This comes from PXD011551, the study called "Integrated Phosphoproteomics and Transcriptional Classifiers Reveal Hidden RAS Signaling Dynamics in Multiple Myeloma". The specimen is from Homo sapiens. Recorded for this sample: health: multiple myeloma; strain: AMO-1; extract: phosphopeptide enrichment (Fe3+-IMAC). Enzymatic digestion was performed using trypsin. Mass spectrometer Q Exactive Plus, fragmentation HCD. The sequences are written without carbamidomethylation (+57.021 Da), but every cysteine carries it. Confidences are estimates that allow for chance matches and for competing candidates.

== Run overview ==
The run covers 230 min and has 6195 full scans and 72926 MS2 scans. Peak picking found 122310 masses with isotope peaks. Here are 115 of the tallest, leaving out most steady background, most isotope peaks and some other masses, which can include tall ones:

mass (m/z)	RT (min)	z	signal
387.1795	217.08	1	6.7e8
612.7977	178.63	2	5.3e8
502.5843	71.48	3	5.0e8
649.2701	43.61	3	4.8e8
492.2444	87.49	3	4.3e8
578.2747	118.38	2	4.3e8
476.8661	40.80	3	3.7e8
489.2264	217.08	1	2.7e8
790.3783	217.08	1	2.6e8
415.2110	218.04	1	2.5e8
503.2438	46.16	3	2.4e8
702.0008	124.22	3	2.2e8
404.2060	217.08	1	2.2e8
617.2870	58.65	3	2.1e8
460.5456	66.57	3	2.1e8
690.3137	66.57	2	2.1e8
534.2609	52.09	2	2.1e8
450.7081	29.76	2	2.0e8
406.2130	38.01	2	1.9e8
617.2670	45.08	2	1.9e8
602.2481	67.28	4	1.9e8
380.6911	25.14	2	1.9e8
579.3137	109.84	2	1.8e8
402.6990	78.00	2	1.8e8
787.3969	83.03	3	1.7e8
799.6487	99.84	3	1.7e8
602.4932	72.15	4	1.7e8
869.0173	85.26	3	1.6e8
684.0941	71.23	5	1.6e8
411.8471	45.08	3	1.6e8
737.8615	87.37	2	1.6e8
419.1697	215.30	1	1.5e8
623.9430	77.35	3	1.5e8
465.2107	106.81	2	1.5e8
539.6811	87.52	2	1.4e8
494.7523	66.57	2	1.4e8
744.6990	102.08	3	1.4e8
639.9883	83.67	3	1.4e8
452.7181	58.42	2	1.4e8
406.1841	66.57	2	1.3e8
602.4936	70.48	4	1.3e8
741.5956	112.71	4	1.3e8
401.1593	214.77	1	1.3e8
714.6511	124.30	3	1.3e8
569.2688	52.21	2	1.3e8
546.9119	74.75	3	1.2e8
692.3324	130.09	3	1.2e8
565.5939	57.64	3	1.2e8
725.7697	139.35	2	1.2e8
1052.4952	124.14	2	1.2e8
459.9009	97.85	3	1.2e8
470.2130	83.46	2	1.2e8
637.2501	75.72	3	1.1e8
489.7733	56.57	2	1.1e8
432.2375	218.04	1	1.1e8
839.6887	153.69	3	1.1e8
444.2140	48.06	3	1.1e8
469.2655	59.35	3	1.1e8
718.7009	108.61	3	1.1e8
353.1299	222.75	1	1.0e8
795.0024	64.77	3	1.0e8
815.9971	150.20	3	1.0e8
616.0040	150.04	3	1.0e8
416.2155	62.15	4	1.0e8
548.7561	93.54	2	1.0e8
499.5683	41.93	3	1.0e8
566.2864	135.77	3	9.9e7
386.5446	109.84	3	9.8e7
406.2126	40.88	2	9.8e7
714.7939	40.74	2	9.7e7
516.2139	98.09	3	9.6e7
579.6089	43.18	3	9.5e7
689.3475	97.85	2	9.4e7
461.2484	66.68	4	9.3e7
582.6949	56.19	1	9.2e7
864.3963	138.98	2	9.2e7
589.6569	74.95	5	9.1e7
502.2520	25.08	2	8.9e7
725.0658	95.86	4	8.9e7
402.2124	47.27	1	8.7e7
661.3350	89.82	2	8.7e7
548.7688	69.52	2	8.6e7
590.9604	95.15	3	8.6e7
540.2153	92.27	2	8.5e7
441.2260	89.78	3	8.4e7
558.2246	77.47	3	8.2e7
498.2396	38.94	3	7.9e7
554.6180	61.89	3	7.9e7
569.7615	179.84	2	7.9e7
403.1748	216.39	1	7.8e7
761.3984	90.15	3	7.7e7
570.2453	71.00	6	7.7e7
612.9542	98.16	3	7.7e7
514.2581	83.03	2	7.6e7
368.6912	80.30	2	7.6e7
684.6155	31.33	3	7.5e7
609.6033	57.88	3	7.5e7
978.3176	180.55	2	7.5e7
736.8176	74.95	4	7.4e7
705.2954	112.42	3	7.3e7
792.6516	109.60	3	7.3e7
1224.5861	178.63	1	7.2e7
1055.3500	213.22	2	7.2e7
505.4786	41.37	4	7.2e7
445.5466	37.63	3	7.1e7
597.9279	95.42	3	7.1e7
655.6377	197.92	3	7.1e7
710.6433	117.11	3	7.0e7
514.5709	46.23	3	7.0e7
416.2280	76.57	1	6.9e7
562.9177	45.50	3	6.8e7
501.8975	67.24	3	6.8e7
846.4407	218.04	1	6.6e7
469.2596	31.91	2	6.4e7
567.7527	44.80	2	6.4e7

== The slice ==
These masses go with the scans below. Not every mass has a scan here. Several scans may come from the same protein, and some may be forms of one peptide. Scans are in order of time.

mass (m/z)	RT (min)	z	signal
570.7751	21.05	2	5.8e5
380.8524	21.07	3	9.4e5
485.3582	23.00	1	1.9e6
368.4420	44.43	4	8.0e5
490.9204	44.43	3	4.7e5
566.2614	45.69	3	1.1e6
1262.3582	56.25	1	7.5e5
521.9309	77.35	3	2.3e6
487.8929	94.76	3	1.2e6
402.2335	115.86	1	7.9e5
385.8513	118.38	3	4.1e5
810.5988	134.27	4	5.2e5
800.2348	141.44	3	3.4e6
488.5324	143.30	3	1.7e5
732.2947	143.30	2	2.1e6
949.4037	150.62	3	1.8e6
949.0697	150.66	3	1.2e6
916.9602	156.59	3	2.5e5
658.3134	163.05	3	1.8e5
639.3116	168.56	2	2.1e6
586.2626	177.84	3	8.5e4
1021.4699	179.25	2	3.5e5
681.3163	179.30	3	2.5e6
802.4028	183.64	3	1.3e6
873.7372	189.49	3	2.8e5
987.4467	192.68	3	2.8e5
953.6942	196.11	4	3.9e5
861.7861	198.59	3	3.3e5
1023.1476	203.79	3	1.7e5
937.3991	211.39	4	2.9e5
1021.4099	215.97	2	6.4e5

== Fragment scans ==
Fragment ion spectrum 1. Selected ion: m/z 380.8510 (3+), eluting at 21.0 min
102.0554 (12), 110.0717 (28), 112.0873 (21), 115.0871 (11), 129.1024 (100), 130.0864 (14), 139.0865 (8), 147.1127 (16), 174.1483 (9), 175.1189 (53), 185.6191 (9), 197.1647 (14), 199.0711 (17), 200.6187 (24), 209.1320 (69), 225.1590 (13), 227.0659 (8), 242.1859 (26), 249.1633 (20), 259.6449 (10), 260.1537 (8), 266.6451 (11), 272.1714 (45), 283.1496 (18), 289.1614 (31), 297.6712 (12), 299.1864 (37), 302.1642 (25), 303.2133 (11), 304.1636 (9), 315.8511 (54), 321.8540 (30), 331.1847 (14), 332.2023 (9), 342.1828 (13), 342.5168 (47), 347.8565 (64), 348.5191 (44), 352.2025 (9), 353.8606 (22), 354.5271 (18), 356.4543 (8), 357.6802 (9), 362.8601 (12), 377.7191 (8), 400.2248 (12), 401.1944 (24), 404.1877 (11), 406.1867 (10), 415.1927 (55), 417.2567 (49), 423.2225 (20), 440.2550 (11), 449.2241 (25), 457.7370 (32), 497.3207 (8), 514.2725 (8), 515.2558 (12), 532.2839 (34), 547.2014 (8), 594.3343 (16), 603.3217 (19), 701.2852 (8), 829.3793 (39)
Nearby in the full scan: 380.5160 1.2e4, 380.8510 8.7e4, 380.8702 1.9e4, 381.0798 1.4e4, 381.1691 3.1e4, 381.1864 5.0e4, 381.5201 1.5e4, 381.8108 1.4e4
Proposed sequence: KLS[Phospho]EADNRK (prob. 99%)
Ion assignments: 102.0554 = immonium E; 112.0873 = immonium R-NH3; 129.1024 = y1-H2O; 130.0864 = y1-NH3; 147.1127 = y1; 200.6187 = y3-NH3++; 209.1320 = y3++; 225.1590 = b2-NH3; 242.1859 = b2; 266.6451 = y4++; 302.1642 = y5++; 303.2133 = y2; 357.6802 = y6-H2O++; 401.1944 = y7-H3PO4++; 417.2567 = y3; 440.2550 = b4-H3PO4; 457.7370 = y8-H3PO4++; 514.2725 = y4-H2O; 515.2558 = y4-NH3; 532.2839 = y4; 603.3217 = y5

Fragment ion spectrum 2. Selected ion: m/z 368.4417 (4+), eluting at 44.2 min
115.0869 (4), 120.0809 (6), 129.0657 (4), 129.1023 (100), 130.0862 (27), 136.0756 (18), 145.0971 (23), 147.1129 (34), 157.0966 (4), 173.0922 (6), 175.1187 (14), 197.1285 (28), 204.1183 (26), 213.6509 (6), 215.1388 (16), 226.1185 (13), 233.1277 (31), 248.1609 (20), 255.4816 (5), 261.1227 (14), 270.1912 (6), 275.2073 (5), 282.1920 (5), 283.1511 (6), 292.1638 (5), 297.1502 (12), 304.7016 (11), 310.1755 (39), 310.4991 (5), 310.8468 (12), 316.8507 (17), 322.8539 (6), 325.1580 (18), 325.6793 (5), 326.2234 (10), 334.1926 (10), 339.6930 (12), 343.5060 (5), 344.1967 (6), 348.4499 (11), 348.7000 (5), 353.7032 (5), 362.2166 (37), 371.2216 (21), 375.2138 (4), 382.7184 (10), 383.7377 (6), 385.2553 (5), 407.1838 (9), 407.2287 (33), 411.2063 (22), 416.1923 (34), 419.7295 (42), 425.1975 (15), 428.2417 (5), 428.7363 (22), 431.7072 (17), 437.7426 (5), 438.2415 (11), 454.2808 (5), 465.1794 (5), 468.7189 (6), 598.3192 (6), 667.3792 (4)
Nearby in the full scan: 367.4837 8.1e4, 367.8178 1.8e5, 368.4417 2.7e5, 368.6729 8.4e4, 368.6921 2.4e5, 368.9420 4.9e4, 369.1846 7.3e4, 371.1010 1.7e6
Proposed sequence: LRRS[Phospho]LDDKPYK (prob. 99%)
Ion assignments: 129.1023 = y1-H2O; 130.0862 = y1-NH3; 136.0756 = immonium Y; 147.1129 = y1; 204.1183 = y3++; 213.6509 = b3++; 248.1609 = b4-H3PO4++; 270.1912 = b2; 292.1638 = y2-H2O; 297.1502 = b4++; 304.7016 = b5-H3PO4++; 310.1755 = y2; 325.6793 = y5++; 362.2166 = b6-H3PO4++; 407.2287 = y3; 411.2063 = b6++; 419.7295 = b7-H3PO4++; 468.7189 = b7++

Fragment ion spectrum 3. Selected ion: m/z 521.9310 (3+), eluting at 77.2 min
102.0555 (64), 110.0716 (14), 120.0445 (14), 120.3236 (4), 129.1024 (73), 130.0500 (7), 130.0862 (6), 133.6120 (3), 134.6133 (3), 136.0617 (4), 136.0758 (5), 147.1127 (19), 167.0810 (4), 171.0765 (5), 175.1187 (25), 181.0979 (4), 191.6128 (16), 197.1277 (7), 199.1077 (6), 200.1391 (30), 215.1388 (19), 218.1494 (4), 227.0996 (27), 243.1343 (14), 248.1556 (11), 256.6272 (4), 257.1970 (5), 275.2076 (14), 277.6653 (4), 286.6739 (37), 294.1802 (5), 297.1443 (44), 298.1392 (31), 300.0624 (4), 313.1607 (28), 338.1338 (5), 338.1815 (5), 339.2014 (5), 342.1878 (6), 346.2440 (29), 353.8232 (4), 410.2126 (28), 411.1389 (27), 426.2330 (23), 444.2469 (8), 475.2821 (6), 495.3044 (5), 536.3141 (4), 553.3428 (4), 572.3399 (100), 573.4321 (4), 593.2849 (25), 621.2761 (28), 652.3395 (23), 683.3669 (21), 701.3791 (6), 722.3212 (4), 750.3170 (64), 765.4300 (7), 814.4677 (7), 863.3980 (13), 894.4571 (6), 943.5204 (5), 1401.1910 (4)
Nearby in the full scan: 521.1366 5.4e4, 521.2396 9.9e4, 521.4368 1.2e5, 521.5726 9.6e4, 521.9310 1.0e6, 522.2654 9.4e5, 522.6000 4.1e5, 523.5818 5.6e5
Proposed sequence: SRS[Phospho]PLELEPEAKK (prob. 75%); alternatively S[Phospho]RSPLELEPEAKK (prob. 20%)
Localization is not certain.
Ion assignments, taking the likeliest candidate: 102.0555 = immonium E; 129.1024 = y1-H2O; 130.0862 = y1-NH3; 147.1127 = y1; 200.1391 = internal-AK; 215.1388 = internal-LE-CO; 243.1343 = internal-LE; 257.1970 = y2-H2O; 275.2076 = y2; 277.6653 = y5-H2O++; 286.6739 = y5++; 298.1392 = internal-PEA; 313.1607 = b3-H3PO4; 342.1878 = y6-H2O++; 346.2440 = y3; 410.2126 = b4-H3PO4; 411.1389 = b3; 426.2330 = internal-PEAK; 475.2821 = y4; 572.3399 = y5; 621.2761 = b5; 652.3395 = b6-H3PO4; 683.3669 = y6-H2O; 701.3791 = y6; 722.3212 = a6; 750.3170 = b6; 765.4300 = b7-H3PO4; 814.4677 = y7; 863.3980 = b7; 894.4571 = b8-H3PO4

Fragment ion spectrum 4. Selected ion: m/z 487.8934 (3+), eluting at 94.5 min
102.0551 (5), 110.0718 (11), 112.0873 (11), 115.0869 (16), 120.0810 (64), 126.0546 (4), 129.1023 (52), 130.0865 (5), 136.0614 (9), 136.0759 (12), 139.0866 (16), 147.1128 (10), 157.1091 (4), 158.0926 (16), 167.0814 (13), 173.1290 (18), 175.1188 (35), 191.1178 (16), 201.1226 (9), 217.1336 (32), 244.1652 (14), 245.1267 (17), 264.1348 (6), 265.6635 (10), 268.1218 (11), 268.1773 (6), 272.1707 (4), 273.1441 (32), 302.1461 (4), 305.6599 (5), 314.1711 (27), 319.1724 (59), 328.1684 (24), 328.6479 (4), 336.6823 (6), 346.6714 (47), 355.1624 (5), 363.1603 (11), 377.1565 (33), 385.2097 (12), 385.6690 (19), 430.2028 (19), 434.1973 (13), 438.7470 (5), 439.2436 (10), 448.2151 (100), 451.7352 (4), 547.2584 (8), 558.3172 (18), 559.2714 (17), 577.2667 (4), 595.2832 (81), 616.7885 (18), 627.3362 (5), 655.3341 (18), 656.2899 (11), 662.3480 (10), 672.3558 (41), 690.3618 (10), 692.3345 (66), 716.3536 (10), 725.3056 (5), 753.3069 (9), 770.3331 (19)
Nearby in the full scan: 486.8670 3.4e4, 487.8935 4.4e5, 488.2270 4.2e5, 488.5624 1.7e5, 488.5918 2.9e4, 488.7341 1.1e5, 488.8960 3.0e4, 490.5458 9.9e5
Proposed sequence: KRS[Phospho]FGNPFEGSR (prob. 99%)
Ion assignments: 102.0551 = immonium E; 112.0873 = immonium R-NH3; 120.0810 = immonium F; 157.1091 = y1-H2O; 158.0926 = y1-NH3; 175.1188 = y1; 245.1267 = y2-NH3; 268.1773 = b2-NH3; 302.1461 = y3-NH3; 319.1724 = y3; 328.6479 = b5++; 336.6823 = b6-H3PO4++; 346.6714 = y6++; 377.1565 = b6-NH3++; 385.2097 = b7-H3PO4++; 385.6690 = b6++; 430.2028 = y4-H2O; 434.1973 = b7++; 448.2151 = y4; 558.3172 = b5-H3PO4; 577.2667 = y5-H2O; 595.2832 = y5; 656.2899 = b5; 672.3558 = b6-H3PO4; 692.3345 = y6; 753.3069 = b6-NH3; 770.3331 = b6

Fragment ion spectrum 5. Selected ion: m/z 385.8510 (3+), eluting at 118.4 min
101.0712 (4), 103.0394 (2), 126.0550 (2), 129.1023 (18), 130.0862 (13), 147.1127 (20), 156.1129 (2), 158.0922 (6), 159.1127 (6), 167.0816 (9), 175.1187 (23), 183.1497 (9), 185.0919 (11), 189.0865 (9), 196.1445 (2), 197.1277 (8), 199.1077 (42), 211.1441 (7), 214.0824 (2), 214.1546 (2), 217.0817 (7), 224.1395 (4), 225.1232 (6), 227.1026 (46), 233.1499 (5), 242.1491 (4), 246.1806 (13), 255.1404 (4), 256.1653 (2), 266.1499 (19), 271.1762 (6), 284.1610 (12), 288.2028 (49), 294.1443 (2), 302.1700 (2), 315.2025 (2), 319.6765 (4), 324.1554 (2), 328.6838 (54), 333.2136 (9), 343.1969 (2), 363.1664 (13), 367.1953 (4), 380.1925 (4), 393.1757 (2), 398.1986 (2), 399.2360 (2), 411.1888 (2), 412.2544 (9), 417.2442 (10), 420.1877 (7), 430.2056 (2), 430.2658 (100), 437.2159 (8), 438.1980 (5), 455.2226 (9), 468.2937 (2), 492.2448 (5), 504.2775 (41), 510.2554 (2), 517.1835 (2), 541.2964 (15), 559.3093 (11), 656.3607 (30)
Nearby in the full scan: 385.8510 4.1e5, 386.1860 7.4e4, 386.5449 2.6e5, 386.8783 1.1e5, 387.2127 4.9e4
Proposed sequence: QLSS[Phospho]GVSEIR (prob. 50%); alternatively QLS[Phospho]SGVSEIR (prob. 50%)
Localization is not certain.
Ion assignments, taking the likeliest candidate: 101.0712 = a1; 158.0922 = y1-NH3; 175.1187 = y1; 214.1546 = a2; 224.1395 = b2-H2O; 225.1232 = b2-NH3; 242.1491 = b2; 271.1762 = y2-NH3; 288.2028 = y2; 398.1986 = b4-H3PO4; 399.2360 = y3-H2O; 417.2442 = y3; 455.2226 = b5-H3PO4; 504.2775 = y4

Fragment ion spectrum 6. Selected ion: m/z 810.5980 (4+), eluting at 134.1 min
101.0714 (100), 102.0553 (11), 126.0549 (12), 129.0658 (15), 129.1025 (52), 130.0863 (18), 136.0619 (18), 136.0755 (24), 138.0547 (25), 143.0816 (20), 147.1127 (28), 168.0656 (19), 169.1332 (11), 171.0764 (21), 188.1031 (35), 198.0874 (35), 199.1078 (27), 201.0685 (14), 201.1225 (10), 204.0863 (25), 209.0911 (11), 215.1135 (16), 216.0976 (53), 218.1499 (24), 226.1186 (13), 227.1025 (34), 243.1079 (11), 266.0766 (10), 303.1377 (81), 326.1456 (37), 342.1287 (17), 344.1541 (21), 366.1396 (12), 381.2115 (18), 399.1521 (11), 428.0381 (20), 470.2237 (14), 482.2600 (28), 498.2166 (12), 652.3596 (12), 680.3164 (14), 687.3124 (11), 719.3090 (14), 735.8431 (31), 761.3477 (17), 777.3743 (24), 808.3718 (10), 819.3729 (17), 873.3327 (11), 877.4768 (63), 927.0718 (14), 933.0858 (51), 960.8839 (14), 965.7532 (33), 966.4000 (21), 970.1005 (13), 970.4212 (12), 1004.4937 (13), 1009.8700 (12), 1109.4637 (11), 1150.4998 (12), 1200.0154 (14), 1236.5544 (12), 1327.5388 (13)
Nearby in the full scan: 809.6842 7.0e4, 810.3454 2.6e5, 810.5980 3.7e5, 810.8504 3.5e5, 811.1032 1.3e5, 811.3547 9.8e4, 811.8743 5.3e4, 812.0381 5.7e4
Proposed sequence: NTQPEDGVEMDTRQS[Phospho]PHDEDPQAVTYAK at M+1 (prob. 75%); alternatively NTQPEDGVEMDT[Phospho]RQSPHDEDPQAVTYAK at M+1 (prob. 15%)
Localization is not certain.
Ion assignments, taking the likeliest candidate: 101.0714 = immonium Q; 102.0553 = immonium E; 129.1025 = y1-H2O; 130.0863 = y1-NH3; 136.0755 = immonium Y; 147.1127 = y1; 188.1031 = a2; 198.0874 = b2-H2O; 201.1225 = y2-NH3; 216.0976 = b2; 218.1499 = y2; 326.1456 = b3-H2O; 342.1287 = internal-PED; 344.1541 = b3; 381.2115 = y3; 399.1521 = internal-PEDG; 482.2600 = y4; 498.2166 = internal-PEDGV; 652.3596 = y6; 687.3124 = y12++; 735.8431 = y13++; 877.4768 = y8; 965.7532 = y25+++; 970.4212 = b9; 1150.4998 = y20-H3PO4++; 1236.5544 = y11

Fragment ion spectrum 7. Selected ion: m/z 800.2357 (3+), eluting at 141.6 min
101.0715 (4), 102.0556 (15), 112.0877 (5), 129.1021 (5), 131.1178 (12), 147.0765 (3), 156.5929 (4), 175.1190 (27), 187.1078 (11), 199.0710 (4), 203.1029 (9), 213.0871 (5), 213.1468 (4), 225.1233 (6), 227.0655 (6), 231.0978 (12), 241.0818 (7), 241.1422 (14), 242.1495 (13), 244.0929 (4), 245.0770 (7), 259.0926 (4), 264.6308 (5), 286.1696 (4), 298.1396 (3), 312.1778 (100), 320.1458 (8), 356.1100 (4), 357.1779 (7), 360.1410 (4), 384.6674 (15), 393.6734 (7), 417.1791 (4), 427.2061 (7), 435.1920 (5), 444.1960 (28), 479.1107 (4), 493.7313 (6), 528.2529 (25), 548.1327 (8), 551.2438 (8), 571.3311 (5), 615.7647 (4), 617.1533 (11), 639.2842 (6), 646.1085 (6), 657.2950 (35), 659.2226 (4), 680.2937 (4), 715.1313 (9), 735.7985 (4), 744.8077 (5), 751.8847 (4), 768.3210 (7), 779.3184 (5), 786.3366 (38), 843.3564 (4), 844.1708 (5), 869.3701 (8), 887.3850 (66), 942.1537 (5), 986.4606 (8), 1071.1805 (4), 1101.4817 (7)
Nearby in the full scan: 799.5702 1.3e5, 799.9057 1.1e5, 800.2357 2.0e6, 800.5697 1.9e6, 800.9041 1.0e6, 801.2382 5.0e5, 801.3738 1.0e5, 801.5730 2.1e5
Proposed sequence: none found

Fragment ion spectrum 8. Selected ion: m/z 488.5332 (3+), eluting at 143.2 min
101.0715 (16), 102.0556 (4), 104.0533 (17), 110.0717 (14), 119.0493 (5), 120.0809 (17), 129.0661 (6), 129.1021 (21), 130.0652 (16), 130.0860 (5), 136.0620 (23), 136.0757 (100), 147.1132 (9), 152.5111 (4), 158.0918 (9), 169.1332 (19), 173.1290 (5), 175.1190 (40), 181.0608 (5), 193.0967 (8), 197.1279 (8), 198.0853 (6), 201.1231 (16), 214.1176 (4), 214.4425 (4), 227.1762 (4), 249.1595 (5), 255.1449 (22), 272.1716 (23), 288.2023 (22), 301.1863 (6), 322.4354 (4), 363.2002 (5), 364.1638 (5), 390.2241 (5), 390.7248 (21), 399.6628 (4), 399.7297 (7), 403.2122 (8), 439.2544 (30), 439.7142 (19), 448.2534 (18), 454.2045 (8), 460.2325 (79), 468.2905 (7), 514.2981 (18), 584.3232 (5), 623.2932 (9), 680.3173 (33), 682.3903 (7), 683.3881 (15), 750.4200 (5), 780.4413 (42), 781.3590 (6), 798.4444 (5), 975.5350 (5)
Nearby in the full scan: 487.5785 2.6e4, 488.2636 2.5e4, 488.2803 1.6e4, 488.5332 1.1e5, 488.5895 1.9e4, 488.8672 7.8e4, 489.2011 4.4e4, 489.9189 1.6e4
Proposed sequence: GAS[Phospho]QAGMTGYGMPR (prob. 95%)
Ion assignments: 101.0715 = a2; 104.0533 = immonium M; 129.0661 = b2; 136.0757 = immonium Y; 158.0918 = y1-NH3; 175.1190 = y1; 198.0853 = b3-H3PO4; 255.1449 = y2-NH3; 272.1716 = y2; 403.2122 = y3; 454.2045 = b6-H3PO4; 460.2325 = y4; 623.2932 = y5; 680.3173 = y6; 781.3590 = y7

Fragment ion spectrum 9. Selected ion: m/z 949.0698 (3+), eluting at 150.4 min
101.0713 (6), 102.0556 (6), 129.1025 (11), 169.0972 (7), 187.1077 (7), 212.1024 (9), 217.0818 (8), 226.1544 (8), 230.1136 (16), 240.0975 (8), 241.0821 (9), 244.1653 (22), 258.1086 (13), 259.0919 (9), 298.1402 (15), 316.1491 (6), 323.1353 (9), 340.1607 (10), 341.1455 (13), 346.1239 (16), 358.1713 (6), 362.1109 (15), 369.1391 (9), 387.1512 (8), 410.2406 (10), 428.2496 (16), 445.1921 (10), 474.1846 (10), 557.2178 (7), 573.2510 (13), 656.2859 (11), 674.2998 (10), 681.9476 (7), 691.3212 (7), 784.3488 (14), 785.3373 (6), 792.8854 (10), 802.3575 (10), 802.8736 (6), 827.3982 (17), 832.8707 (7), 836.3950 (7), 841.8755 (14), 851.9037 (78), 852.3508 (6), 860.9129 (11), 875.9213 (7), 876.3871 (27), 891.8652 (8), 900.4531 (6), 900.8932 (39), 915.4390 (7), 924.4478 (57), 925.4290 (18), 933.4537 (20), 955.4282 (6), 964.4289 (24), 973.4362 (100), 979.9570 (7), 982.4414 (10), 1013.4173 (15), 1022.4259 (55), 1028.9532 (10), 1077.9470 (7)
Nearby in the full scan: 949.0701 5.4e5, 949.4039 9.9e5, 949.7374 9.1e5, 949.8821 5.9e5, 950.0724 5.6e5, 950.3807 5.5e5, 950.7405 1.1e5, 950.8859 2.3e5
Proposed sequence: VSEEQTQPPS[Phospho]PAGAGMSTAMGRS[Phospho]PSPK (prob. 55%); alternatively VSEEQTQPPS[Phospho]PAGAGMS[Phospho]TAMGRSPSPK (prob. 20%); alternatively VSEEQTQPPS[Phospho]PAGAGMST[Phospho]AMGRSPSPK (prob. 10%)
Localization is not certain.
Ion assignments, taking the likeliest candidate: 101.0713 = immonium Q; 102.0556 = immonium E; 129.1025 = y1-H2O; 169.0972 = b2-H2O; 187.1077 = b2; 212.1024 = internal-QT-H2O; 217.0818 = internal-SE; 226.1544 = y2-H2O; 230.1136 = internal-QT; 240.0975 = internal-EQ-H2O; 241.0821 = internal-EE-H2O; 244.1653 = y2; 258.1086 = internal-EQ; 259.0919 = internal-EE; 298.1402 = b3-H2O; 316.1491 = b3; 340.1607 = internal-QTQ-H2O; 346.1239 = internal-SEE; 358.1713 = internal-QTQ; 362.1109 = internal-PPS[Phospho]; 369.1391 = internal-EEQ-H2O; 387.1512 = internal-EEQ; 410.2406 = y4-H2O; 428.2496 = y4; 445.1921 = b4; 474.1846 = internal-SEEQ; 573.2510 = b5; 656.2859 = b6-H2O; 674.2998 = b6; 784.3488 = b7-H2O; 785.3373 = b7-NH3; 792.8854 = y17-H3PO4++; 802.3575 = b7; 832.8707 = y17-H2O++; 841.8755 = y17++; 876.3871 = y18-H3PO4++; 973.4362 = y20-H3PO4++; 1013.4173 = y20-H2O++; 1022.4259 = y20++; 1077.9470 = y21-NH3++

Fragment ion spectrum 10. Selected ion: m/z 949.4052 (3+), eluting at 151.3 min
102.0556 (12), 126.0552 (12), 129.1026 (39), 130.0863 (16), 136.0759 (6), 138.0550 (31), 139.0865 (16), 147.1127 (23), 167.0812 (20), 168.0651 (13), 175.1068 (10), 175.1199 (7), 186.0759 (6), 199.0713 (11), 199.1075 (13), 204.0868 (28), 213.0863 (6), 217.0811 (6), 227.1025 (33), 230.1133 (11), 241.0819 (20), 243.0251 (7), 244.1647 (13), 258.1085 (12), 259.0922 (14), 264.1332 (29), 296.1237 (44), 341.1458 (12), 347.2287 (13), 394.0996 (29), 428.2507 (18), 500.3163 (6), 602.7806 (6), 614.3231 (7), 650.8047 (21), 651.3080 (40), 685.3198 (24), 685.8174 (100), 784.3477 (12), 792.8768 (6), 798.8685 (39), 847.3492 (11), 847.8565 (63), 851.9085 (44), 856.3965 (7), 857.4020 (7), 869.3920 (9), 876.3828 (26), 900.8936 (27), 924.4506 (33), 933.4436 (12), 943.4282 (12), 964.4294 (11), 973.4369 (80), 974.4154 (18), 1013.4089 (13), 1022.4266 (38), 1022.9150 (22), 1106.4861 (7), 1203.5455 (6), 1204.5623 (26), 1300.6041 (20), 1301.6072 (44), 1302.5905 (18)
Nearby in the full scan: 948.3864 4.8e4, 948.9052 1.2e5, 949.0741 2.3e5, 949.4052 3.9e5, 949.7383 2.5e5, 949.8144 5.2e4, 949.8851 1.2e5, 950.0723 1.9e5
Proposed sequence: VSEEQTQPPS[Phospho]PAGAGMSTAMGRS[Phospho]PSPK at M+1 (prob. 35%); alternatively VSEEQTQPPS[Phospho]PAGAGMS[Phospho]TAMGRSPSPK at M+1 (prob. 15%); alternatively VSEEQTQPPS[Phospho]PAGAGMST[Phospho]AMGRSPSPK at M+1 (prob. 5%)
Localization is not certain.
Ion assignments, taking the likeliest candidate: 102.0556 = immonium E; 129.1026 = y1-H2O; 130.0863 = y1-NH3; 147.1127 = y1; 244.1647 = y2; 428.2507 = y4; 784.3477 = b7-H2O; 792.8768 = y17-H3PO4++; 876.3828 = y18-H3PO4++; 973.4369 = y20-H3PO4++; 1013.4089 = y20-H2O++; 1022.4266 = y20++

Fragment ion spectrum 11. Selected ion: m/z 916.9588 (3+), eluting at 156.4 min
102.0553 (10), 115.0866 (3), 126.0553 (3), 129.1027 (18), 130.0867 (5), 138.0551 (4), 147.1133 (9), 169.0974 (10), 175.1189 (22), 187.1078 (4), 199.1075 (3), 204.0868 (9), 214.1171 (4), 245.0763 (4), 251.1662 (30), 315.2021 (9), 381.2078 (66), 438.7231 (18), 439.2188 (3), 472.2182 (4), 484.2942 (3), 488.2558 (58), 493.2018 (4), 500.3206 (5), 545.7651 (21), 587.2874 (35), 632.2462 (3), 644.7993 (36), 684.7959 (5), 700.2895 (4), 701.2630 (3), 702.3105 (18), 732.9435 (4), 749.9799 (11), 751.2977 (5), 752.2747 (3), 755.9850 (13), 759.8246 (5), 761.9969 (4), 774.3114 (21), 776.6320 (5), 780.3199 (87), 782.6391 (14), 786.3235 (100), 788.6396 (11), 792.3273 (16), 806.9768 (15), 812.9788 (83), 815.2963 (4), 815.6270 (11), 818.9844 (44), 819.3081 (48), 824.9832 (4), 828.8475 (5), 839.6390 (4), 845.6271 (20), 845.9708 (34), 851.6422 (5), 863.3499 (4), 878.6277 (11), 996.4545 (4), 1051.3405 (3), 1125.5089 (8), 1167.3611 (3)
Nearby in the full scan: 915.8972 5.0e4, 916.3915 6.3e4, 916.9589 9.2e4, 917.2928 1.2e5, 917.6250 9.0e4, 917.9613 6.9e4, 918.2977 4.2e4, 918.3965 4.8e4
Proposed sequence: EEGRCS[Phospho]S[Phospho]S[Phospho]DDDT[Phospho]DVDMEGLRR (prob. 99%)
Ion assignments: 102.0553 = a1; 175.1189 = y1; 251.1662 = y4++; 381.2078 = y6++; 438.7231 = y7++; 472.2182 = b4; 484.2942 = y4-NH3; 488.2558 = y8++; 545.7651 = y9++; 587.2874 = y10-H3PO4++; 632.2462 = b5; 644.7993 = y11-H3PO4++; 701.2630 = b6-H3PO4; 702.3105 = y12-H3PO4++; 751.2977 = y12++; 759.8246 = y13-H3PO4++

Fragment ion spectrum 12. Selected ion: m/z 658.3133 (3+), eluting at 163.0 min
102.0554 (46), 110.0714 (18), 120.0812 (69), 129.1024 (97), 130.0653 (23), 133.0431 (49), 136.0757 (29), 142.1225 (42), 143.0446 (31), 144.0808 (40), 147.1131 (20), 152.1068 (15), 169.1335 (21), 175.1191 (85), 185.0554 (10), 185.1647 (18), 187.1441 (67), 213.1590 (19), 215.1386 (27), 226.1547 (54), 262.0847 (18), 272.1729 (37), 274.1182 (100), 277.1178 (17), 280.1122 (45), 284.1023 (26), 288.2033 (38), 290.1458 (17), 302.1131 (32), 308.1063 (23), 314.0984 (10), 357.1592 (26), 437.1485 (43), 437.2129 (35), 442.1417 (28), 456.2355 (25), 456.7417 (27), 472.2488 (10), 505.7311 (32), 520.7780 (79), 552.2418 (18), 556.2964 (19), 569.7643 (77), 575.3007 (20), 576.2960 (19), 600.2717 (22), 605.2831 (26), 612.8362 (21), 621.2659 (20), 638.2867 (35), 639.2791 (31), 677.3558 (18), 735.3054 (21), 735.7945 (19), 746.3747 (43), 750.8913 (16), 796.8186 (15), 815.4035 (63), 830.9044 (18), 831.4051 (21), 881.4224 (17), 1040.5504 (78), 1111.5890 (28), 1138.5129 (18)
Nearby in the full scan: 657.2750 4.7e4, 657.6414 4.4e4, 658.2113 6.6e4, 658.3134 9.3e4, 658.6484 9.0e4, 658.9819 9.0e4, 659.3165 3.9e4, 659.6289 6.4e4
Proposed sequence: LTCFELAPKS[Phospho]GNTGELR (prob. 95%); alternatively LTCFELAPKSGNT[Phospho]GELR (prob. 5%)
Localization is not certain.
Ion assignments, taking the likeliest candidate: 102.0554 = immonium E; 120.0812 = immonium F; 133.0431 = immonium C(cam); 175.1191 = y1; 187.1441 = a2; 215.1386 = b2; 288.2033 = y2; 357.1592 = b3-H2O; 437.1485 = internal-CFE; 472.2488 = y9-H3PO4++; 520.7780 = y10-H3PO4++; 556.2964 = y11-H3PO4++; 569.7643 = y10++; 605.2831 = y11++; 612.8362 = y12-H3PO4++; 677.3558 = y13-H3PO4++; 746.3747 = y7; 750.8913 = y14-H3PO4++; 815.4035 = y8-H3PO4; 830.9044 = y15-H3PO4++; 831.4051 = y15-H3PO4++ M+1; 881.4224 = y16-H3PO4++; 1040.5504 = y10-H3PO4; 1111.5890 = y11-H3PO4; 1138.5129 = y10

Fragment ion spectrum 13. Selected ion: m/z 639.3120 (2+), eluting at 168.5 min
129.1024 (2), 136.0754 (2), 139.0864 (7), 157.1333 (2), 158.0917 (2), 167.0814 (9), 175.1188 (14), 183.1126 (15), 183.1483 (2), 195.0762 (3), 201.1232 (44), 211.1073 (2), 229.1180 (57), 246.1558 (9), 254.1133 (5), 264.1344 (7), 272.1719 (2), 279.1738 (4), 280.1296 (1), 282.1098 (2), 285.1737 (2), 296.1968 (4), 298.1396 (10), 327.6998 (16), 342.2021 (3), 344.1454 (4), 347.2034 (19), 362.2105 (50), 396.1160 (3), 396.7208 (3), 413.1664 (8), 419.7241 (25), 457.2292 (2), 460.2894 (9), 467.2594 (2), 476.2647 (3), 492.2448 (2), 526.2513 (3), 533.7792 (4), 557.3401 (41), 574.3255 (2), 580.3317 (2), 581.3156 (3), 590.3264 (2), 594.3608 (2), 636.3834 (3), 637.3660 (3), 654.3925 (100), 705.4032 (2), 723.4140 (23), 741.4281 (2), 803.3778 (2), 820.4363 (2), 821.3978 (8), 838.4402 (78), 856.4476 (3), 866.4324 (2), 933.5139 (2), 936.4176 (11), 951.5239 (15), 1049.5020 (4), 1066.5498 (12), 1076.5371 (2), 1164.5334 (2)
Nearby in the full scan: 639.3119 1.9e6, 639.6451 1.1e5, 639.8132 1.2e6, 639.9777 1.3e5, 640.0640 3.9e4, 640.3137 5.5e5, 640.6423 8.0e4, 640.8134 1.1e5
Proposed sequence: LDIDS[Phospho]PPITAR (prob. 99%)
Ion assignments: 158.0917 = y1-NH3; 175.1188 = y1; 201.1232 = a2; 211.1073 = b2-H2O; 229.1180 = b2; 246.1558 = y2; 279.1738 = y5++; 327.6998 = y6++; 342.2021 = b3; 344.1454 = internal-DID; 347.2034 = y3; 362.2105 = y7-H3PO4++; 396.1160 = internal-IDS[Phospho]; 419.7241 = y8-H3PO4++; 457.2292 = b4; 460.2894 = y4; 476.2647 = y9-H3PO4++; 526.2513 = b5-H3PO4; 533.7792 = y10-H3PO4++; 557.3401 = y5; 590.3264 = precursor-H3PO4++; 636.3834 = y6-H2O; 637.3660 = y6-NH3; 654.3925 = y6; 723.4140 = y7-H3PO4; 803.3778 = y7-H2O; 821.3978 = y7; 838.4402 = y8-H3PO4; 936.4176 = y8; 951.5239 = y9-H3PO4; 1049.5020 = y9; 1066.5498 = y10-H3PO4; 1164.5334 = y10

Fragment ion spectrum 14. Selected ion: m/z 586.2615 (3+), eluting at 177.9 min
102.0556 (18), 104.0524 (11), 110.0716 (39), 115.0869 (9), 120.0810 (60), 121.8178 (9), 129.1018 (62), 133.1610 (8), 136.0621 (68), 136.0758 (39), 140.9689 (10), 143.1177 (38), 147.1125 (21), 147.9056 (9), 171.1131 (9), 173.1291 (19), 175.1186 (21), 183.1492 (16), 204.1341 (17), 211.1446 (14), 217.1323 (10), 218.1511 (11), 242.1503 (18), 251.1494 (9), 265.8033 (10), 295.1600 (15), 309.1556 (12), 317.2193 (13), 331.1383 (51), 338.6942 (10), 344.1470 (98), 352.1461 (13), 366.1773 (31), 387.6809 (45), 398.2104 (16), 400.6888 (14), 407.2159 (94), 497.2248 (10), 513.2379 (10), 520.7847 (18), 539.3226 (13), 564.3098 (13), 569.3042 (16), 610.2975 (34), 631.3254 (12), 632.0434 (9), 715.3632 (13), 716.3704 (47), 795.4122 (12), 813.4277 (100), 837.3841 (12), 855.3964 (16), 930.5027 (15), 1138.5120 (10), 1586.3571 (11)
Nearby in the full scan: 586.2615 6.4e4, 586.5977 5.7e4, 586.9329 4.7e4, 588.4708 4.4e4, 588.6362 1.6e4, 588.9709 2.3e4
Proposed sequence: IPAS[Phospho]QTS[Phospho]VPFDHLGK (prob. 45%); alternatively IPAS[Phospho]QT[Phospho]SVPFDHLGK (prob. 40%); alternatively IPASQT[Phospho]S[Phospho]VPFDHLGK (prob. 15%)
Localization is not certain.
Ion assignments, taking the likeliest candidate: 110.0716 = immonium H; 120.0810 = immonium F; 129.1018 = y1-H2O; 147.1125 = y1; 183.1492 = a2; 204.1341 = y2; 211.1446 = b2; 317.2193 = y3; 366.1773 = internal-DHL; 398.2104 = y7-H2O++; 407.2159 = y7++; 569.3042 = y5; 610.2975 = internal-PFDHL; 716.3704 = y6; 795.4122 = y7-H2O; 813.4277 = y7

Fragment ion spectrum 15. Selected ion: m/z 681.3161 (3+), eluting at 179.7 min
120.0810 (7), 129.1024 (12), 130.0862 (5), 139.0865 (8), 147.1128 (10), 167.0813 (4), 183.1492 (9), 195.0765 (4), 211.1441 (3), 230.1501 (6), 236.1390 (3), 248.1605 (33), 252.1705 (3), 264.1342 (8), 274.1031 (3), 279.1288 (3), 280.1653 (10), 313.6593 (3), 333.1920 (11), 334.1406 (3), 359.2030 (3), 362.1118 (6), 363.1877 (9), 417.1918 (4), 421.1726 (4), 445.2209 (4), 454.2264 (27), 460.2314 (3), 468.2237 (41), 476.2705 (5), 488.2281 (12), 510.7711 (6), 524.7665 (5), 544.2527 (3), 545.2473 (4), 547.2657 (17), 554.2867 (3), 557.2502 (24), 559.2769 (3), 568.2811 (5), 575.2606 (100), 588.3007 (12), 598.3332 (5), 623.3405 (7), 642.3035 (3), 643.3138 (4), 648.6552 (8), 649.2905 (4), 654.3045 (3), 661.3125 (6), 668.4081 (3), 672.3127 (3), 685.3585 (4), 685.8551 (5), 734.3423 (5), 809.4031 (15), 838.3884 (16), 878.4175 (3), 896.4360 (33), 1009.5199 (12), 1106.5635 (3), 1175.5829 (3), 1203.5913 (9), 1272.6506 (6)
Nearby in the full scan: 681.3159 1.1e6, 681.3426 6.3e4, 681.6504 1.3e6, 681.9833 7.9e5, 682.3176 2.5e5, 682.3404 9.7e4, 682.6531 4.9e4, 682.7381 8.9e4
Proposed sequence: REMASPPS[Phospho]PLSGEFLDTK (prob. 99%)
Ion assignments: 120.0810 = immonium F; 129.1024 = y1-H2O; 130.0862 = y1-NH3; 147.1128 = y1; 183.1492 = internal-PL-CO; 211.1441 = internal-PL; 230.1501 = y2-H2O; 248.1605 = y2; 274.1031 = internal-SGE; 279.1288 = b5-H2O++; 334.1406 = internal-GEF; 362.1118 = internal-PPS[Phospho]; 363.1877 = y3; 417.1918 = b3; 421.1726 = internal-SGEF; 460.2314 = a4; 468.2237 = b9-H3PO4++; 476.2705 = y4; 488.2281 = b4; 524.7665 = b10-H3PO4++; 547.2657 = a5; 557.2502 = b5-H2O; 568.2811 = b11-H3PO4++; 575.2606 = b5; 588.3007 = y11-H3PO4++; 623.3405 = y5; 648.6552 = precursor-H3PO4+++; 654.3045 = b6-H2O; 661.3125 = b13-H3PO4++; 672.3127 = b6; 685.3585 = y13-H3PO4++; 685.8551 = y13-H3PO4++ M+1; 734.3423 = y13++; 809.4031 = y7; 838.3884 = b8-H3PO4; 878.4175 = y8-H2O; 896.4360 = y8; 1009.5199 = y9; 1106.5635 = y10; 1272.6506 = y12-H3PO4

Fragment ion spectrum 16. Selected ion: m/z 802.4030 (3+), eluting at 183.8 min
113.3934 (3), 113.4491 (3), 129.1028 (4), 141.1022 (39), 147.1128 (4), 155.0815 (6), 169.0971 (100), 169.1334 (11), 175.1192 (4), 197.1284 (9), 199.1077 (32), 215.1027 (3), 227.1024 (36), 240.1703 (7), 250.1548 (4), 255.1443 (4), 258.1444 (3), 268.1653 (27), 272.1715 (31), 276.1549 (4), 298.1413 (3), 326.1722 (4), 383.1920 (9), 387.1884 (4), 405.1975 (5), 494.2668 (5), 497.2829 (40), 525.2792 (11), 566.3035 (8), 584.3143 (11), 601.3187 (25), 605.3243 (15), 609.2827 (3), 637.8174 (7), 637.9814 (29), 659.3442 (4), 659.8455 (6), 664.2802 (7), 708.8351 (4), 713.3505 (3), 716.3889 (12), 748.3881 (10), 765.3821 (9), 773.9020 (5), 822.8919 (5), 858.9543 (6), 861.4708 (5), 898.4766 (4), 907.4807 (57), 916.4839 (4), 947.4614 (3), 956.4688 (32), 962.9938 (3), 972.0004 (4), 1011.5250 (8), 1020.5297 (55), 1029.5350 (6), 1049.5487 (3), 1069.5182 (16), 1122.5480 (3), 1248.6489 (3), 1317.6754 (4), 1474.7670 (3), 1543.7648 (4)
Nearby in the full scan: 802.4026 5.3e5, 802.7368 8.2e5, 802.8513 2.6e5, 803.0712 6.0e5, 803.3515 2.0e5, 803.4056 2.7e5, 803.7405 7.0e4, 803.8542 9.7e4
Proposed sequence: APVPEPGLDLSLS[Phospho]PRPDSPQPR (prob. 65%); alternatively APVPEPGLDLS[Phospho]LSPRPDSPQPR (prob. 30%)
Localization is not certain.
Ion assignments, taking the likeliest candidate: 141.1022 = a2; 155.0815 = internal-PG; 169.0971 = b2; 169.1334 = internal-PV-CO; 175.1192 = y1; 197.1284 = internal-PV; 199.1077 = internal-PE-CO; 227.1024 = internal-PE; 240.1703 = a3; 250.1548 = b3-H2O; 255.1443 = y2-NH3; 268.1653 = b3; 272.1715 = y2; 326.1722 = internal-VPE; 383.1920 = internal-PGLD; 497.2829 = y4; 525.2792 = y9++; 566.3035 = y5-H2O; 584.3143 = y5; 659.8455 = y12-H3PO4++; 708.8351 = y12++; 713.3505 = y19+++; 716.3889 = y13-H3PO4++; 765.3821 = y13++; 773.9020 = y14-H3PO4++; 822.8919 = y14++; 858.9543 = y16-H3PO4++; 907.4807 = y17-H3PO4++; 947.4614 = y17-H2O++; 956.4688 = y17++; 972.0004 = y18-H3PO4++; 1020.5297 = y19-H3PO4++; 1049.5487 = y9; 1069.5182 = y19++

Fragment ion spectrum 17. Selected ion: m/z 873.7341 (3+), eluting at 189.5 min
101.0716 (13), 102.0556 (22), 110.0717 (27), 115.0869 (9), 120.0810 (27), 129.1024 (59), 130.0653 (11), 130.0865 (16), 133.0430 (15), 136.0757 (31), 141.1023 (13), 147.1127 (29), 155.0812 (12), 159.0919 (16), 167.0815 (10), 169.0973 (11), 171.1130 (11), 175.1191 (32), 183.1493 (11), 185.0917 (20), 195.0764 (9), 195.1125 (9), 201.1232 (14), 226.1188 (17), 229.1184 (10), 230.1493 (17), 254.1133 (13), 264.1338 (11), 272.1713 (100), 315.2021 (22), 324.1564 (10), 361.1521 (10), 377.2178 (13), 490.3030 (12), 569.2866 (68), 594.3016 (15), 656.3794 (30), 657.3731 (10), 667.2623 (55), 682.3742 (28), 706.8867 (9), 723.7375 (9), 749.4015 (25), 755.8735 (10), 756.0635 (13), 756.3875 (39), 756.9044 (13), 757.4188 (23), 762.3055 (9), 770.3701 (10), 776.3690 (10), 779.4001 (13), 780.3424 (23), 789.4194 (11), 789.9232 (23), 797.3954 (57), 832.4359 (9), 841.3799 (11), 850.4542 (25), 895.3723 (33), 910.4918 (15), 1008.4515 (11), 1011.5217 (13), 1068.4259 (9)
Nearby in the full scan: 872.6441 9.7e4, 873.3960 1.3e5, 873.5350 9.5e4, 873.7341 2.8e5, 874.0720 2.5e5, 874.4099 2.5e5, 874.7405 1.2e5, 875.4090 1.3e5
Proposed sequence: TKFICVTPTTCSNTIDLPMS[Phospho]PR (prob. 90%)
Ion assignments: 120.0810 = immonium F; 133.0430 = immonium C(cam); 175.1191 = y1; 201.1232 = internal-VT; 229.1184 = internal-ID; 230.1493 = b2; 272.1713 = y2; 361.1521 = internal-CVT; 377.2178 = b3; 490.3030 = b4; 569.2866 = y5-H3PO4; 667.2623 = y5; 682.3742 = y6-H3PO4; 749.4015 = b6; 780.3424 = y6; 797.3954 = y7-H3PO4; 832.4359 = b7-H2O; 850.4542 = b7; 895.3723 = y7; 1008.4515 = y8; 1011.5217 = y9-H3PO4

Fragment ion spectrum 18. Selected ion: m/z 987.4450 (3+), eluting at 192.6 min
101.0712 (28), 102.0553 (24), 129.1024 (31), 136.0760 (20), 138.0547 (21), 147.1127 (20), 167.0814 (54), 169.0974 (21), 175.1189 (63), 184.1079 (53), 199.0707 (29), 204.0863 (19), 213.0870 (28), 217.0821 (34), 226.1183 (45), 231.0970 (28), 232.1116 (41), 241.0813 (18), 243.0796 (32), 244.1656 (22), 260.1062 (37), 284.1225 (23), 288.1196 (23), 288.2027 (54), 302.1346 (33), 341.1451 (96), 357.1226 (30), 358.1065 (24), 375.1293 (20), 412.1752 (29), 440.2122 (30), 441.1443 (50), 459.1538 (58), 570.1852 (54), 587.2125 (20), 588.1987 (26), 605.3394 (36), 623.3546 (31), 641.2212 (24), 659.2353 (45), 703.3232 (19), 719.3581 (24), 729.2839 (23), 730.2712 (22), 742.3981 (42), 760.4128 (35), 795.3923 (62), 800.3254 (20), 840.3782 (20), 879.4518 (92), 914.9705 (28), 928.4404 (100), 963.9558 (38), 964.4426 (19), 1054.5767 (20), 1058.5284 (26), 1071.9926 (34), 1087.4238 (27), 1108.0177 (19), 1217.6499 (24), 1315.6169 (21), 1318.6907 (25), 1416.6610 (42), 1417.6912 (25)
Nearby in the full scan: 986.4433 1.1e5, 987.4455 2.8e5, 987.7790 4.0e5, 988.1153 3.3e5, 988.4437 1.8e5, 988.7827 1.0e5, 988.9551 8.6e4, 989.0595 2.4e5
Proposed sequence: QMDTEAAASEAPQDVTYAQLHS[Phospho]FTLR (prob. 50%); alternatively QMDTEAAASEAPQDVTYAQLHSFT[Phospho]LR (prob. 50%)
Localization is not certain.
Ion assignments, taking the likeliest candidate: 101.0712 = a1; 102.0553 = immonium E; 136.0760 = immonium Y; 169.0974 = internal-AP; 175.1189 = y1; 199.0707 = internal-DT-H2O; 213.0870 = internal-TE-H2O; 217.0821 = internal-DT; 226.1183 = internal-PQ; 231.0970 = internal-TE; 232.1116 = a2; 243.0796 = b2-NH3; 260.1062 = b2; 284.1225 = internal-TEA-H2O; 288.1196 = internal-ASE; 288.2027 = y2; 302.1346 = internal-TEA; 341.1451 = internal-PQD; 357.1226 = b3-H2O; 358.1065 = b3-NH3; 375.1293 = b3; 412.1752 = y6-NH3++; 440.2122 = internal-PQDV; 459.1538 = b4-NH3; 587.2125 = b5-H2O; 588.1987 = b5-NH3; 605.3394 = y5-H3PO4; 659.2353 = b6-NH3; 703.3232 = y5; 729.2839 = b7-H2O; 730.2712 = b7-NH3; 742.3981 = y6-H3PO4; 800.3254 = b8-H2O; 840.3782 = y6; 879.4518 = y15-H3PO4++; 914.9705 = y16-H3PO4++; 928.4404 = y15++; 963.9558 = y16++; 1054.5767 = y9-H3PO4; 1058.5284 = y19-H3PO4++; 1071.9926 = y18++; 1087.4238 = b11-H2O; 1217.6499 = y10-H3PO4; 1315.6169 = y10; 1318.6907 = y11-H3PO4; 1416.6610 = y11

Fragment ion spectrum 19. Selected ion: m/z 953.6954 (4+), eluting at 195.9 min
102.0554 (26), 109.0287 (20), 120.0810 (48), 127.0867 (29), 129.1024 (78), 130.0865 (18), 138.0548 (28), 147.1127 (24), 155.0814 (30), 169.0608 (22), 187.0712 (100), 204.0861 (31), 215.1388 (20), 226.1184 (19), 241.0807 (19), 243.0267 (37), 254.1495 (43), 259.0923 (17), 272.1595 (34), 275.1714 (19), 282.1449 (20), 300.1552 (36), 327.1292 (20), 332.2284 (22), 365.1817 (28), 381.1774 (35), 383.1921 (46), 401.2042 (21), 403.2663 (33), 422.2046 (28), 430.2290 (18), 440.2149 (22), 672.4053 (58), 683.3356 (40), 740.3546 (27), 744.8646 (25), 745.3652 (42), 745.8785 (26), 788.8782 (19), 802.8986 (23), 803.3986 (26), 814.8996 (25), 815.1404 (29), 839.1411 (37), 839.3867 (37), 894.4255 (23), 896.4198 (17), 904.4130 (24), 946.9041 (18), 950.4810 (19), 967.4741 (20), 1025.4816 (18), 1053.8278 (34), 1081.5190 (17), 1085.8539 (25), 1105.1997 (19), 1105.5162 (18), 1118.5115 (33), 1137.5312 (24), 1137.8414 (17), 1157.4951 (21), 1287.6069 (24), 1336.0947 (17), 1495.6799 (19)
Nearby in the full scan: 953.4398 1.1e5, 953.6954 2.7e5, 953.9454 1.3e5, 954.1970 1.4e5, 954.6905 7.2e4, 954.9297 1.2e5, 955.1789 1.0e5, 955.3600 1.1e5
Proposed sequence: EGITGPPADSSKPIGPDDAIDALSSDFTCGS[Phospho]PTAAGKK at M+1 (prob. 85%)
Ion assignments: 102.0554 = a1; 120.0810 = immonium F; 127.0867 = internal-GP-CO; 129.1024 = y1-H2O; 130.0865 = y1-NH3; 147.1127 = y1; 155.0814 = internal-GP; 169.0608 = b2-H2O; 187.0712 = b2; 215.1388 = internal-IT; 272.1595 = a3; 282.1449 = b3-H2O; 300.1552 = b3; 332.2284 = y3; 381.1774 = internal-PPAD; 383.1921 = b4-H2O; 401.2042 = b4; 403.2663 = y4; 440.2149 = b5-H2O; 672.4053 = y7; 839.3867 = y8; 894.4255 = b19-H2O++; 896.4198 = y9; 946.9041 = y18++; 1053.8278 = y31+++; 1118.5115 = y33+++; 1137.5312 = y34+++; 1157.4951 = y11; 1336.0947 = y26++; 1495.6799 = y15-H3PO4

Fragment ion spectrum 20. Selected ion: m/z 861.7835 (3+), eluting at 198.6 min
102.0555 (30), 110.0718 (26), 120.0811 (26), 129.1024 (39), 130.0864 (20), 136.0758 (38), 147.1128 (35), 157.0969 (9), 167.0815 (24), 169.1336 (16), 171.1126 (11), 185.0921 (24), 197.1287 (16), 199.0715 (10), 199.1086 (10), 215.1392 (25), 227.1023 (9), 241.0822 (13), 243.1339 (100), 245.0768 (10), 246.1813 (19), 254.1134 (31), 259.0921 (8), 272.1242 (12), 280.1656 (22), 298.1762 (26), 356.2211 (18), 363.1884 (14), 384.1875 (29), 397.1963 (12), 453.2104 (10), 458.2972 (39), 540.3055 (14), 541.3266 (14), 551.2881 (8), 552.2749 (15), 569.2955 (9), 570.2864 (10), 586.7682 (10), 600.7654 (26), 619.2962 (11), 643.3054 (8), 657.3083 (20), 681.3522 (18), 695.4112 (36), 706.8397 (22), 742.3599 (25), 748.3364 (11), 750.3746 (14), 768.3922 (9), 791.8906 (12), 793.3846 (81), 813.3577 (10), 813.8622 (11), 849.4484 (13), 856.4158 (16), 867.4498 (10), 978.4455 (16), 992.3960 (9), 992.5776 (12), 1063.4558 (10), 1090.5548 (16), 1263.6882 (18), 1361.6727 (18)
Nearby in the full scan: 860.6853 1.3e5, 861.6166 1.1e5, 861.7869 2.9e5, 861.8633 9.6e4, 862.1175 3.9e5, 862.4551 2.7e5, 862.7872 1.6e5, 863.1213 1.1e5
Proposed sequence: IEIPVTPTGQSVPSSPSIPGT[Phospho]PTLK (prob. 90%)
Ion assignments: 102.0555 = immonium E; 129.1024 = y1-H2O; 130.0864 = y1-NH3; 147.1128 = y1; 215.1392 = a2; 243.1339 = b2; 254.1134 = internal-PSS-H2O; 272.1242 = internal-PSS; 280.1656 = internal-PVT-H2O; 298.1762 = internal-PVT; 356.2211 = b3; 384.1875 = internal-PTGQ; 397.1963 = y7++; 458.2972 = y4; 540.3055 = y11-H3PO4++; 569.2955 = internal-PSSPSI; 570.2864 = internal-PTGQSV; 695.4112 = y7-H3PO4; 793.3846 = y7; 992.5776 = y10-H3PO4; 1090.5548 = y10; 1263.6882 = y13-H3PO4; 1361.6727 = y13

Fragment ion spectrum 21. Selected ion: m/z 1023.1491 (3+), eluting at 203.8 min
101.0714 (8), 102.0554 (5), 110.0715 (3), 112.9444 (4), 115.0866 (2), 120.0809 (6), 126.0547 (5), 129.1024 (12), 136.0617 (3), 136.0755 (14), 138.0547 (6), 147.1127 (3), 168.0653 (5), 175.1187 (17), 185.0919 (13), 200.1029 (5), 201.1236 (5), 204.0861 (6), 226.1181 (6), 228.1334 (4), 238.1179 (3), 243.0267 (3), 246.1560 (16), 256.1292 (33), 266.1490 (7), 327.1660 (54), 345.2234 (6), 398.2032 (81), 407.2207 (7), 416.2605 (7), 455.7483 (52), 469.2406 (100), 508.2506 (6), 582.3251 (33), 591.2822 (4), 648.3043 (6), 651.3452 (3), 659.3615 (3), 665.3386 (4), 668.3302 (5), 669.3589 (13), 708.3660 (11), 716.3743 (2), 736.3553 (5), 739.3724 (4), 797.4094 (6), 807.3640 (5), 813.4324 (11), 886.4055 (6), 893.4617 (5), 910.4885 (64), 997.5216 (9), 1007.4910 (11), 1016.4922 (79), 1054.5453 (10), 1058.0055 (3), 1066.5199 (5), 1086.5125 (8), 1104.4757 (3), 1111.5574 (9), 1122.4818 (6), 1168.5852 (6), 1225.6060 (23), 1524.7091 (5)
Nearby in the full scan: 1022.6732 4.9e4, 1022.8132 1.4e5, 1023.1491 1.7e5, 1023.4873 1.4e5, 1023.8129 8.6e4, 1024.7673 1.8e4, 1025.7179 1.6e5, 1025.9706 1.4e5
Proposed sequence: unknown

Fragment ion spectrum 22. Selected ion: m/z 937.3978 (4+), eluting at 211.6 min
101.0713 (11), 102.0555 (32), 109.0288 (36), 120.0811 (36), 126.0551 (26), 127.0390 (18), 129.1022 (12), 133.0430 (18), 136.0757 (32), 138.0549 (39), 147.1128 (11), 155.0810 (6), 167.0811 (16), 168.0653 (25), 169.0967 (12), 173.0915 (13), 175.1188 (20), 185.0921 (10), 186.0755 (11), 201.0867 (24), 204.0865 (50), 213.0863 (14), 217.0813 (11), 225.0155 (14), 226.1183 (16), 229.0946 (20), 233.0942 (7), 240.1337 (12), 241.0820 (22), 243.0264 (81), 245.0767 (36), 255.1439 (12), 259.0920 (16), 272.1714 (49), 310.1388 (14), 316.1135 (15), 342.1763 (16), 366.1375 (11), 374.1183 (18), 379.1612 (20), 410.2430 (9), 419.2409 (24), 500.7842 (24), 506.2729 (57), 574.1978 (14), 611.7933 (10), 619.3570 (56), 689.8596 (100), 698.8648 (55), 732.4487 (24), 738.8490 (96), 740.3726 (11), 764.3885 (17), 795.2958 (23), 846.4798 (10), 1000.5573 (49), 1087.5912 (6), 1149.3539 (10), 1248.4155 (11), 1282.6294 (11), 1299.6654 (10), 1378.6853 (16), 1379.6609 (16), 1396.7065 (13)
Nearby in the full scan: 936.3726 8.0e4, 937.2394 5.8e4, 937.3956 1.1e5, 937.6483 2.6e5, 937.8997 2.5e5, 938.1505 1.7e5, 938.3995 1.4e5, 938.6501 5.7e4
Proposed sequence: AEDEECENDGVGGNLLCS[Phospho]YGTPPDSPGNLLSFPR (prob. 35%); alternatively AEDEECENDGVGGNLLCSYGT[Phospho]PPDSPGNLLSFPR (prob. 35%); alternatively AEDEECENDGVGGNLLCSY[Phospho]GTPPDSPGNLLSFPR (prob. 15%)
Localization is not certain.
Ion assignments, taking the likeliest candidate: 102.0555 = immonium E; 120.0811 = immonium F; 133.0430 = immonium C(cam); 136.0757 = immonium Y; 155.0810 = internal-PG; 167.0811 = internal-SP-H2O; 173.0915 = a2; 175.1188 = y1; 185.0921 = internal-SP; 201.0867 = b2; 213.0863 = internal-PD; 217.0813 = internal-ED-CO; 229.0946 = internal-GGN; 241.0820 = internal-EE-H2O; 245.0767 = internal-ED; 255.1439 = y2-NH3; 259.0920 = internal-EE; 272.1714 = y2; 310.1388 = internal-PPD; 316.1135 = b3; 342.1763 = internal-GGNL; 374.1183 = internal-EDE; 419.2409 = y3; 500.7842 = y9++; 506.2729 = y4; 574.1978 = b5; 619.3570 = y5; 689.8596 = y13-H2O++; 698.8648 = y13++; 732.4487 = y6; 740.3726 = y14-H2O++; 846.4798 = y7; 1000.5573 = y9; 1087.5912 = y10; 1149.3539 = b10; 1248.4155 = b11; 1282.6294 = y12-NH3; 1299.6654 = y12; 1396.7065 = y13

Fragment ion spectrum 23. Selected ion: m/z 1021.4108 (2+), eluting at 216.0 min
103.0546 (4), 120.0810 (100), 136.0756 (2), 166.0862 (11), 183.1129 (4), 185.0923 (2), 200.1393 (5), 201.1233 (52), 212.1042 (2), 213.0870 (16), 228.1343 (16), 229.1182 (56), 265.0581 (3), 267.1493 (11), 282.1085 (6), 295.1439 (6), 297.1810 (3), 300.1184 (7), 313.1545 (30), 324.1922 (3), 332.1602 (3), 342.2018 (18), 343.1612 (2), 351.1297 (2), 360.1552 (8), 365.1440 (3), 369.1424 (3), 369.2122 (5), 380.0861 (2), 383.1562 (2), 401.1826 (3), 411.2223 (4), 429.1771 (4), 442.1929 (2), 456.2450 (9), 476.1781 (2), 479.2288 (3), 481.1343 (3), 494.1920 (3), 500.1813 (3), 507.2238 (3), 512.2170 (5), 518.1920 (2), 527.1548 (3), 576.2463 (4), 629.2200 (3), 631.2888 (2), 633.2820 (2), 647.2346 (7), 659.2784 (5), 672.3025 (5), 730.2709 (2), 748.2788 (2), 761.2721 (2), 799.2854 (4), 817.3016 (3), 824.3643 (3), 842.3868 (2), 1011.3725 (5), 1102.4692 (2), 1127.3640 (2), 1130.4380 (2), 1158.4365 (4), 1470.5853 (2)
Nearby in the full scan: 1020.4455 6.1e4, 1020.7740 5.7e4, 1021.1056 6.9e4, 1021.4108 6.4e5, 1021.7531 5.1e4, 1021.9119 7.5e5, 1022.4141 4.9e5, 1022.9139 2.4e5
Proposed sequence: DILNPDSSMETS[Phospho]PDFFF (prob. 85%); alternatively DILNPDSSMET[Phospho]SPDFFF (prob. 15%)
Localization is not certain.
Ion assignments, taking the likeliest candidate: 120.0810 = immonium F; 166.0862 = y1; 185.0923 = internal-PD-CO; 200.1393 = internal-LN-CO; 201.1233 = a2; 212.1042 = internal-NP; 213.0870 = internal-PD; 228.1343 = internal-LN; 229.1182 = b2; 265.0581 = internal-S[Phospho]P; 282.1085 = internal-PDS-H2O; 295.1439 = y2-H2O; 300.1184 = internal-PDS; 313.1545 = y2; 324.1922 = b3-H2O; 342.2018 = b3; 360.1552 = internal-PDF; 380.0861 = internal-S[Phospho]PD; 456.2450 = b4; 481.1343 = internal-TS[Phospho]PD; 507.2238 = internal-PDFF; 518.1920 = internal-PDSSM; 527.1548 = internal-S[Phospho]PDF; 647.2346 = internal-PDSSME; 672.3025 = y5; 842.3868 = b8; 1102.4692 = b10

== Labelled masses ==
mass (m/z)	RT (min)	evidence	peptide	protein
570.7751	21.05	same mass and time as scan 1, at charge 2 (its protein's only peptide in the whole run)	KLS[Phospho]EADNRK	SSR3 (rests on one peptide)
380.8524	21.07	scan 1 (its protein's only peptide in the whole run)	KLS[Phospho]EADNRK	SSR3 (rests on one peptide)
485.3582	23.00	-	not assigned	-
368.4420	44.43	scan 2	LRRS[Phospho]LDDKPYK	ZNF22
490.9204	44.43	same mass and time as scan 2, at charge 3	LRRS[Phospho]LDDKPYK	ZNF22
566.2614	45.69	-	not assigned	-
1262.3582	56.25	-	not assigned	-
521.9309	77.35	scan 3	SRS[Phospho]PLELEPEAKK (site uncertain)	DDB2
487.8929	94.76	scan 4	KRS[Phospho]FGNPFEGSR	CAMKK2
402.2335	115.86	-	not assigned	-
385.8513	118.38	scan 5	QLSS[Phospho]GVSEIR (site uncertain)	HSPB1
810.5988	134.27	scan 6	NTQPEDGVEMDTRQS[Phospho]PHDEDPQAVTYAK at M+1 (site uncertain)	LILRB4
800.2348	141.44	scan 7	not assigned	-
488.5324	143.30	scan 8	GAS[Phospho]QAGMTGYGMPR	TAGLN2 (or a close relative)
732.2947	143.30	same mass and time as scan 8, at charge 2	GAS[Phospho]QAGMTGYGMPR	TAGLN2 (or a close relative)
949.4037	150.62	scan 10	VSEEQTQPPS[Phospho]PAGAGMSTAMGRS[Phospho]PSPK at M+1 (only a guess)	IFI16, if the peptide is right
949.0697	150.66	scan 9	VSEEQTQPPS[Phospho]PAGAGMSTAMGRS[Phospho]PSPK (site uncertain)	IFI16
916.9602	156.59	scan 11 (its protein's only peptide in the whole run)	EEGRCS[Phospho]S[Phospho]S[Phospho]DDDT[Phospho]DVDMEGLRR	PBXIP1 (rests on one peptide)
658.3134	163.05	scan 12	LTCFELAPKS[Phospho]GNTGELR (site uncertain)	IFI16
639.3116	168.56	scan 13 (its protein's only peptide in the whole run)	LDIDS[Phospho]PPITAR	PKM (rests on one peptide)
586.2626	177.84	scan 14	IPAS[Phospho]QTS[Phospho]VPFDHLGK (site uncertain)	CSNK1E
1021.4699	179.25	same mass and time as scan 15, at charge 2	REMASPPS[Phospho]PLSGEFLDTK	LILRB4 (or a close relative)
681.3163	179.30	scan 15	REMASPPS[Phospho]PLSGEFLDTK	LILRB4 (or a close relative)
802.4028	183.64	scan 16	APVPEPGLDLSLS[Phospho]PRPDSPQPR (site uncertain)	PPP1R35
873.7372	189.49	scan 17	TKFICVTPTTCSNTIDLPMS[Phospho]PR	STAT3
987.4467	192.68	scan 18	QMDTEAAASEAPQDVTYAQLHS[Phospho]FTLR (site uncertain)	LILRB4
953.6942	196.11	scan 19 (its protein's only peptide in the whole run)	EGITGPPADSSKPIGPDDAIDALSSDFTCGS[Phospho]PTAAGKK at M+1	CAST (rests on one peptide)
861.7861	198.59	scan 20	IEIPVTPTGQSVPSSPSIPGT[Phospho]PTLK	PCIF1
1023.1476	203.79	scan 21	not assigned	-
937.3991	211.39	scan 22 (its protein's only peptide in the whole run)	AEDEECENDGVGGNLLCS[Phospho]YGTPPDSPGNLLSFPR (site uncertain)	PIP4K2B (rests on one peptide)
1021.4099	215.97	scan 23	DILNPDSSMETS[Phospho]PDFFF (site uncertain)	IFI16

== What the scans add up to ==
- Scans 6, 15 and 18: 3 peptides of Leukocyte immunoglobulin-like receptor subfamily B member 4 (LILRB4, Q8NHJ6). These scans cover residues 335-362, 370-387 and 396-421 of its 448 residues. 1 of the peptides could also come from a close relative.
- Scans 9, 12 and 23: 3 peptides of Gamma-interferon-inducible protein 16 (IFI16, Q16666). These scans cover residues 144-170, 735-751 and 769-785 of its 785 residues. Scan 10 may belong here too.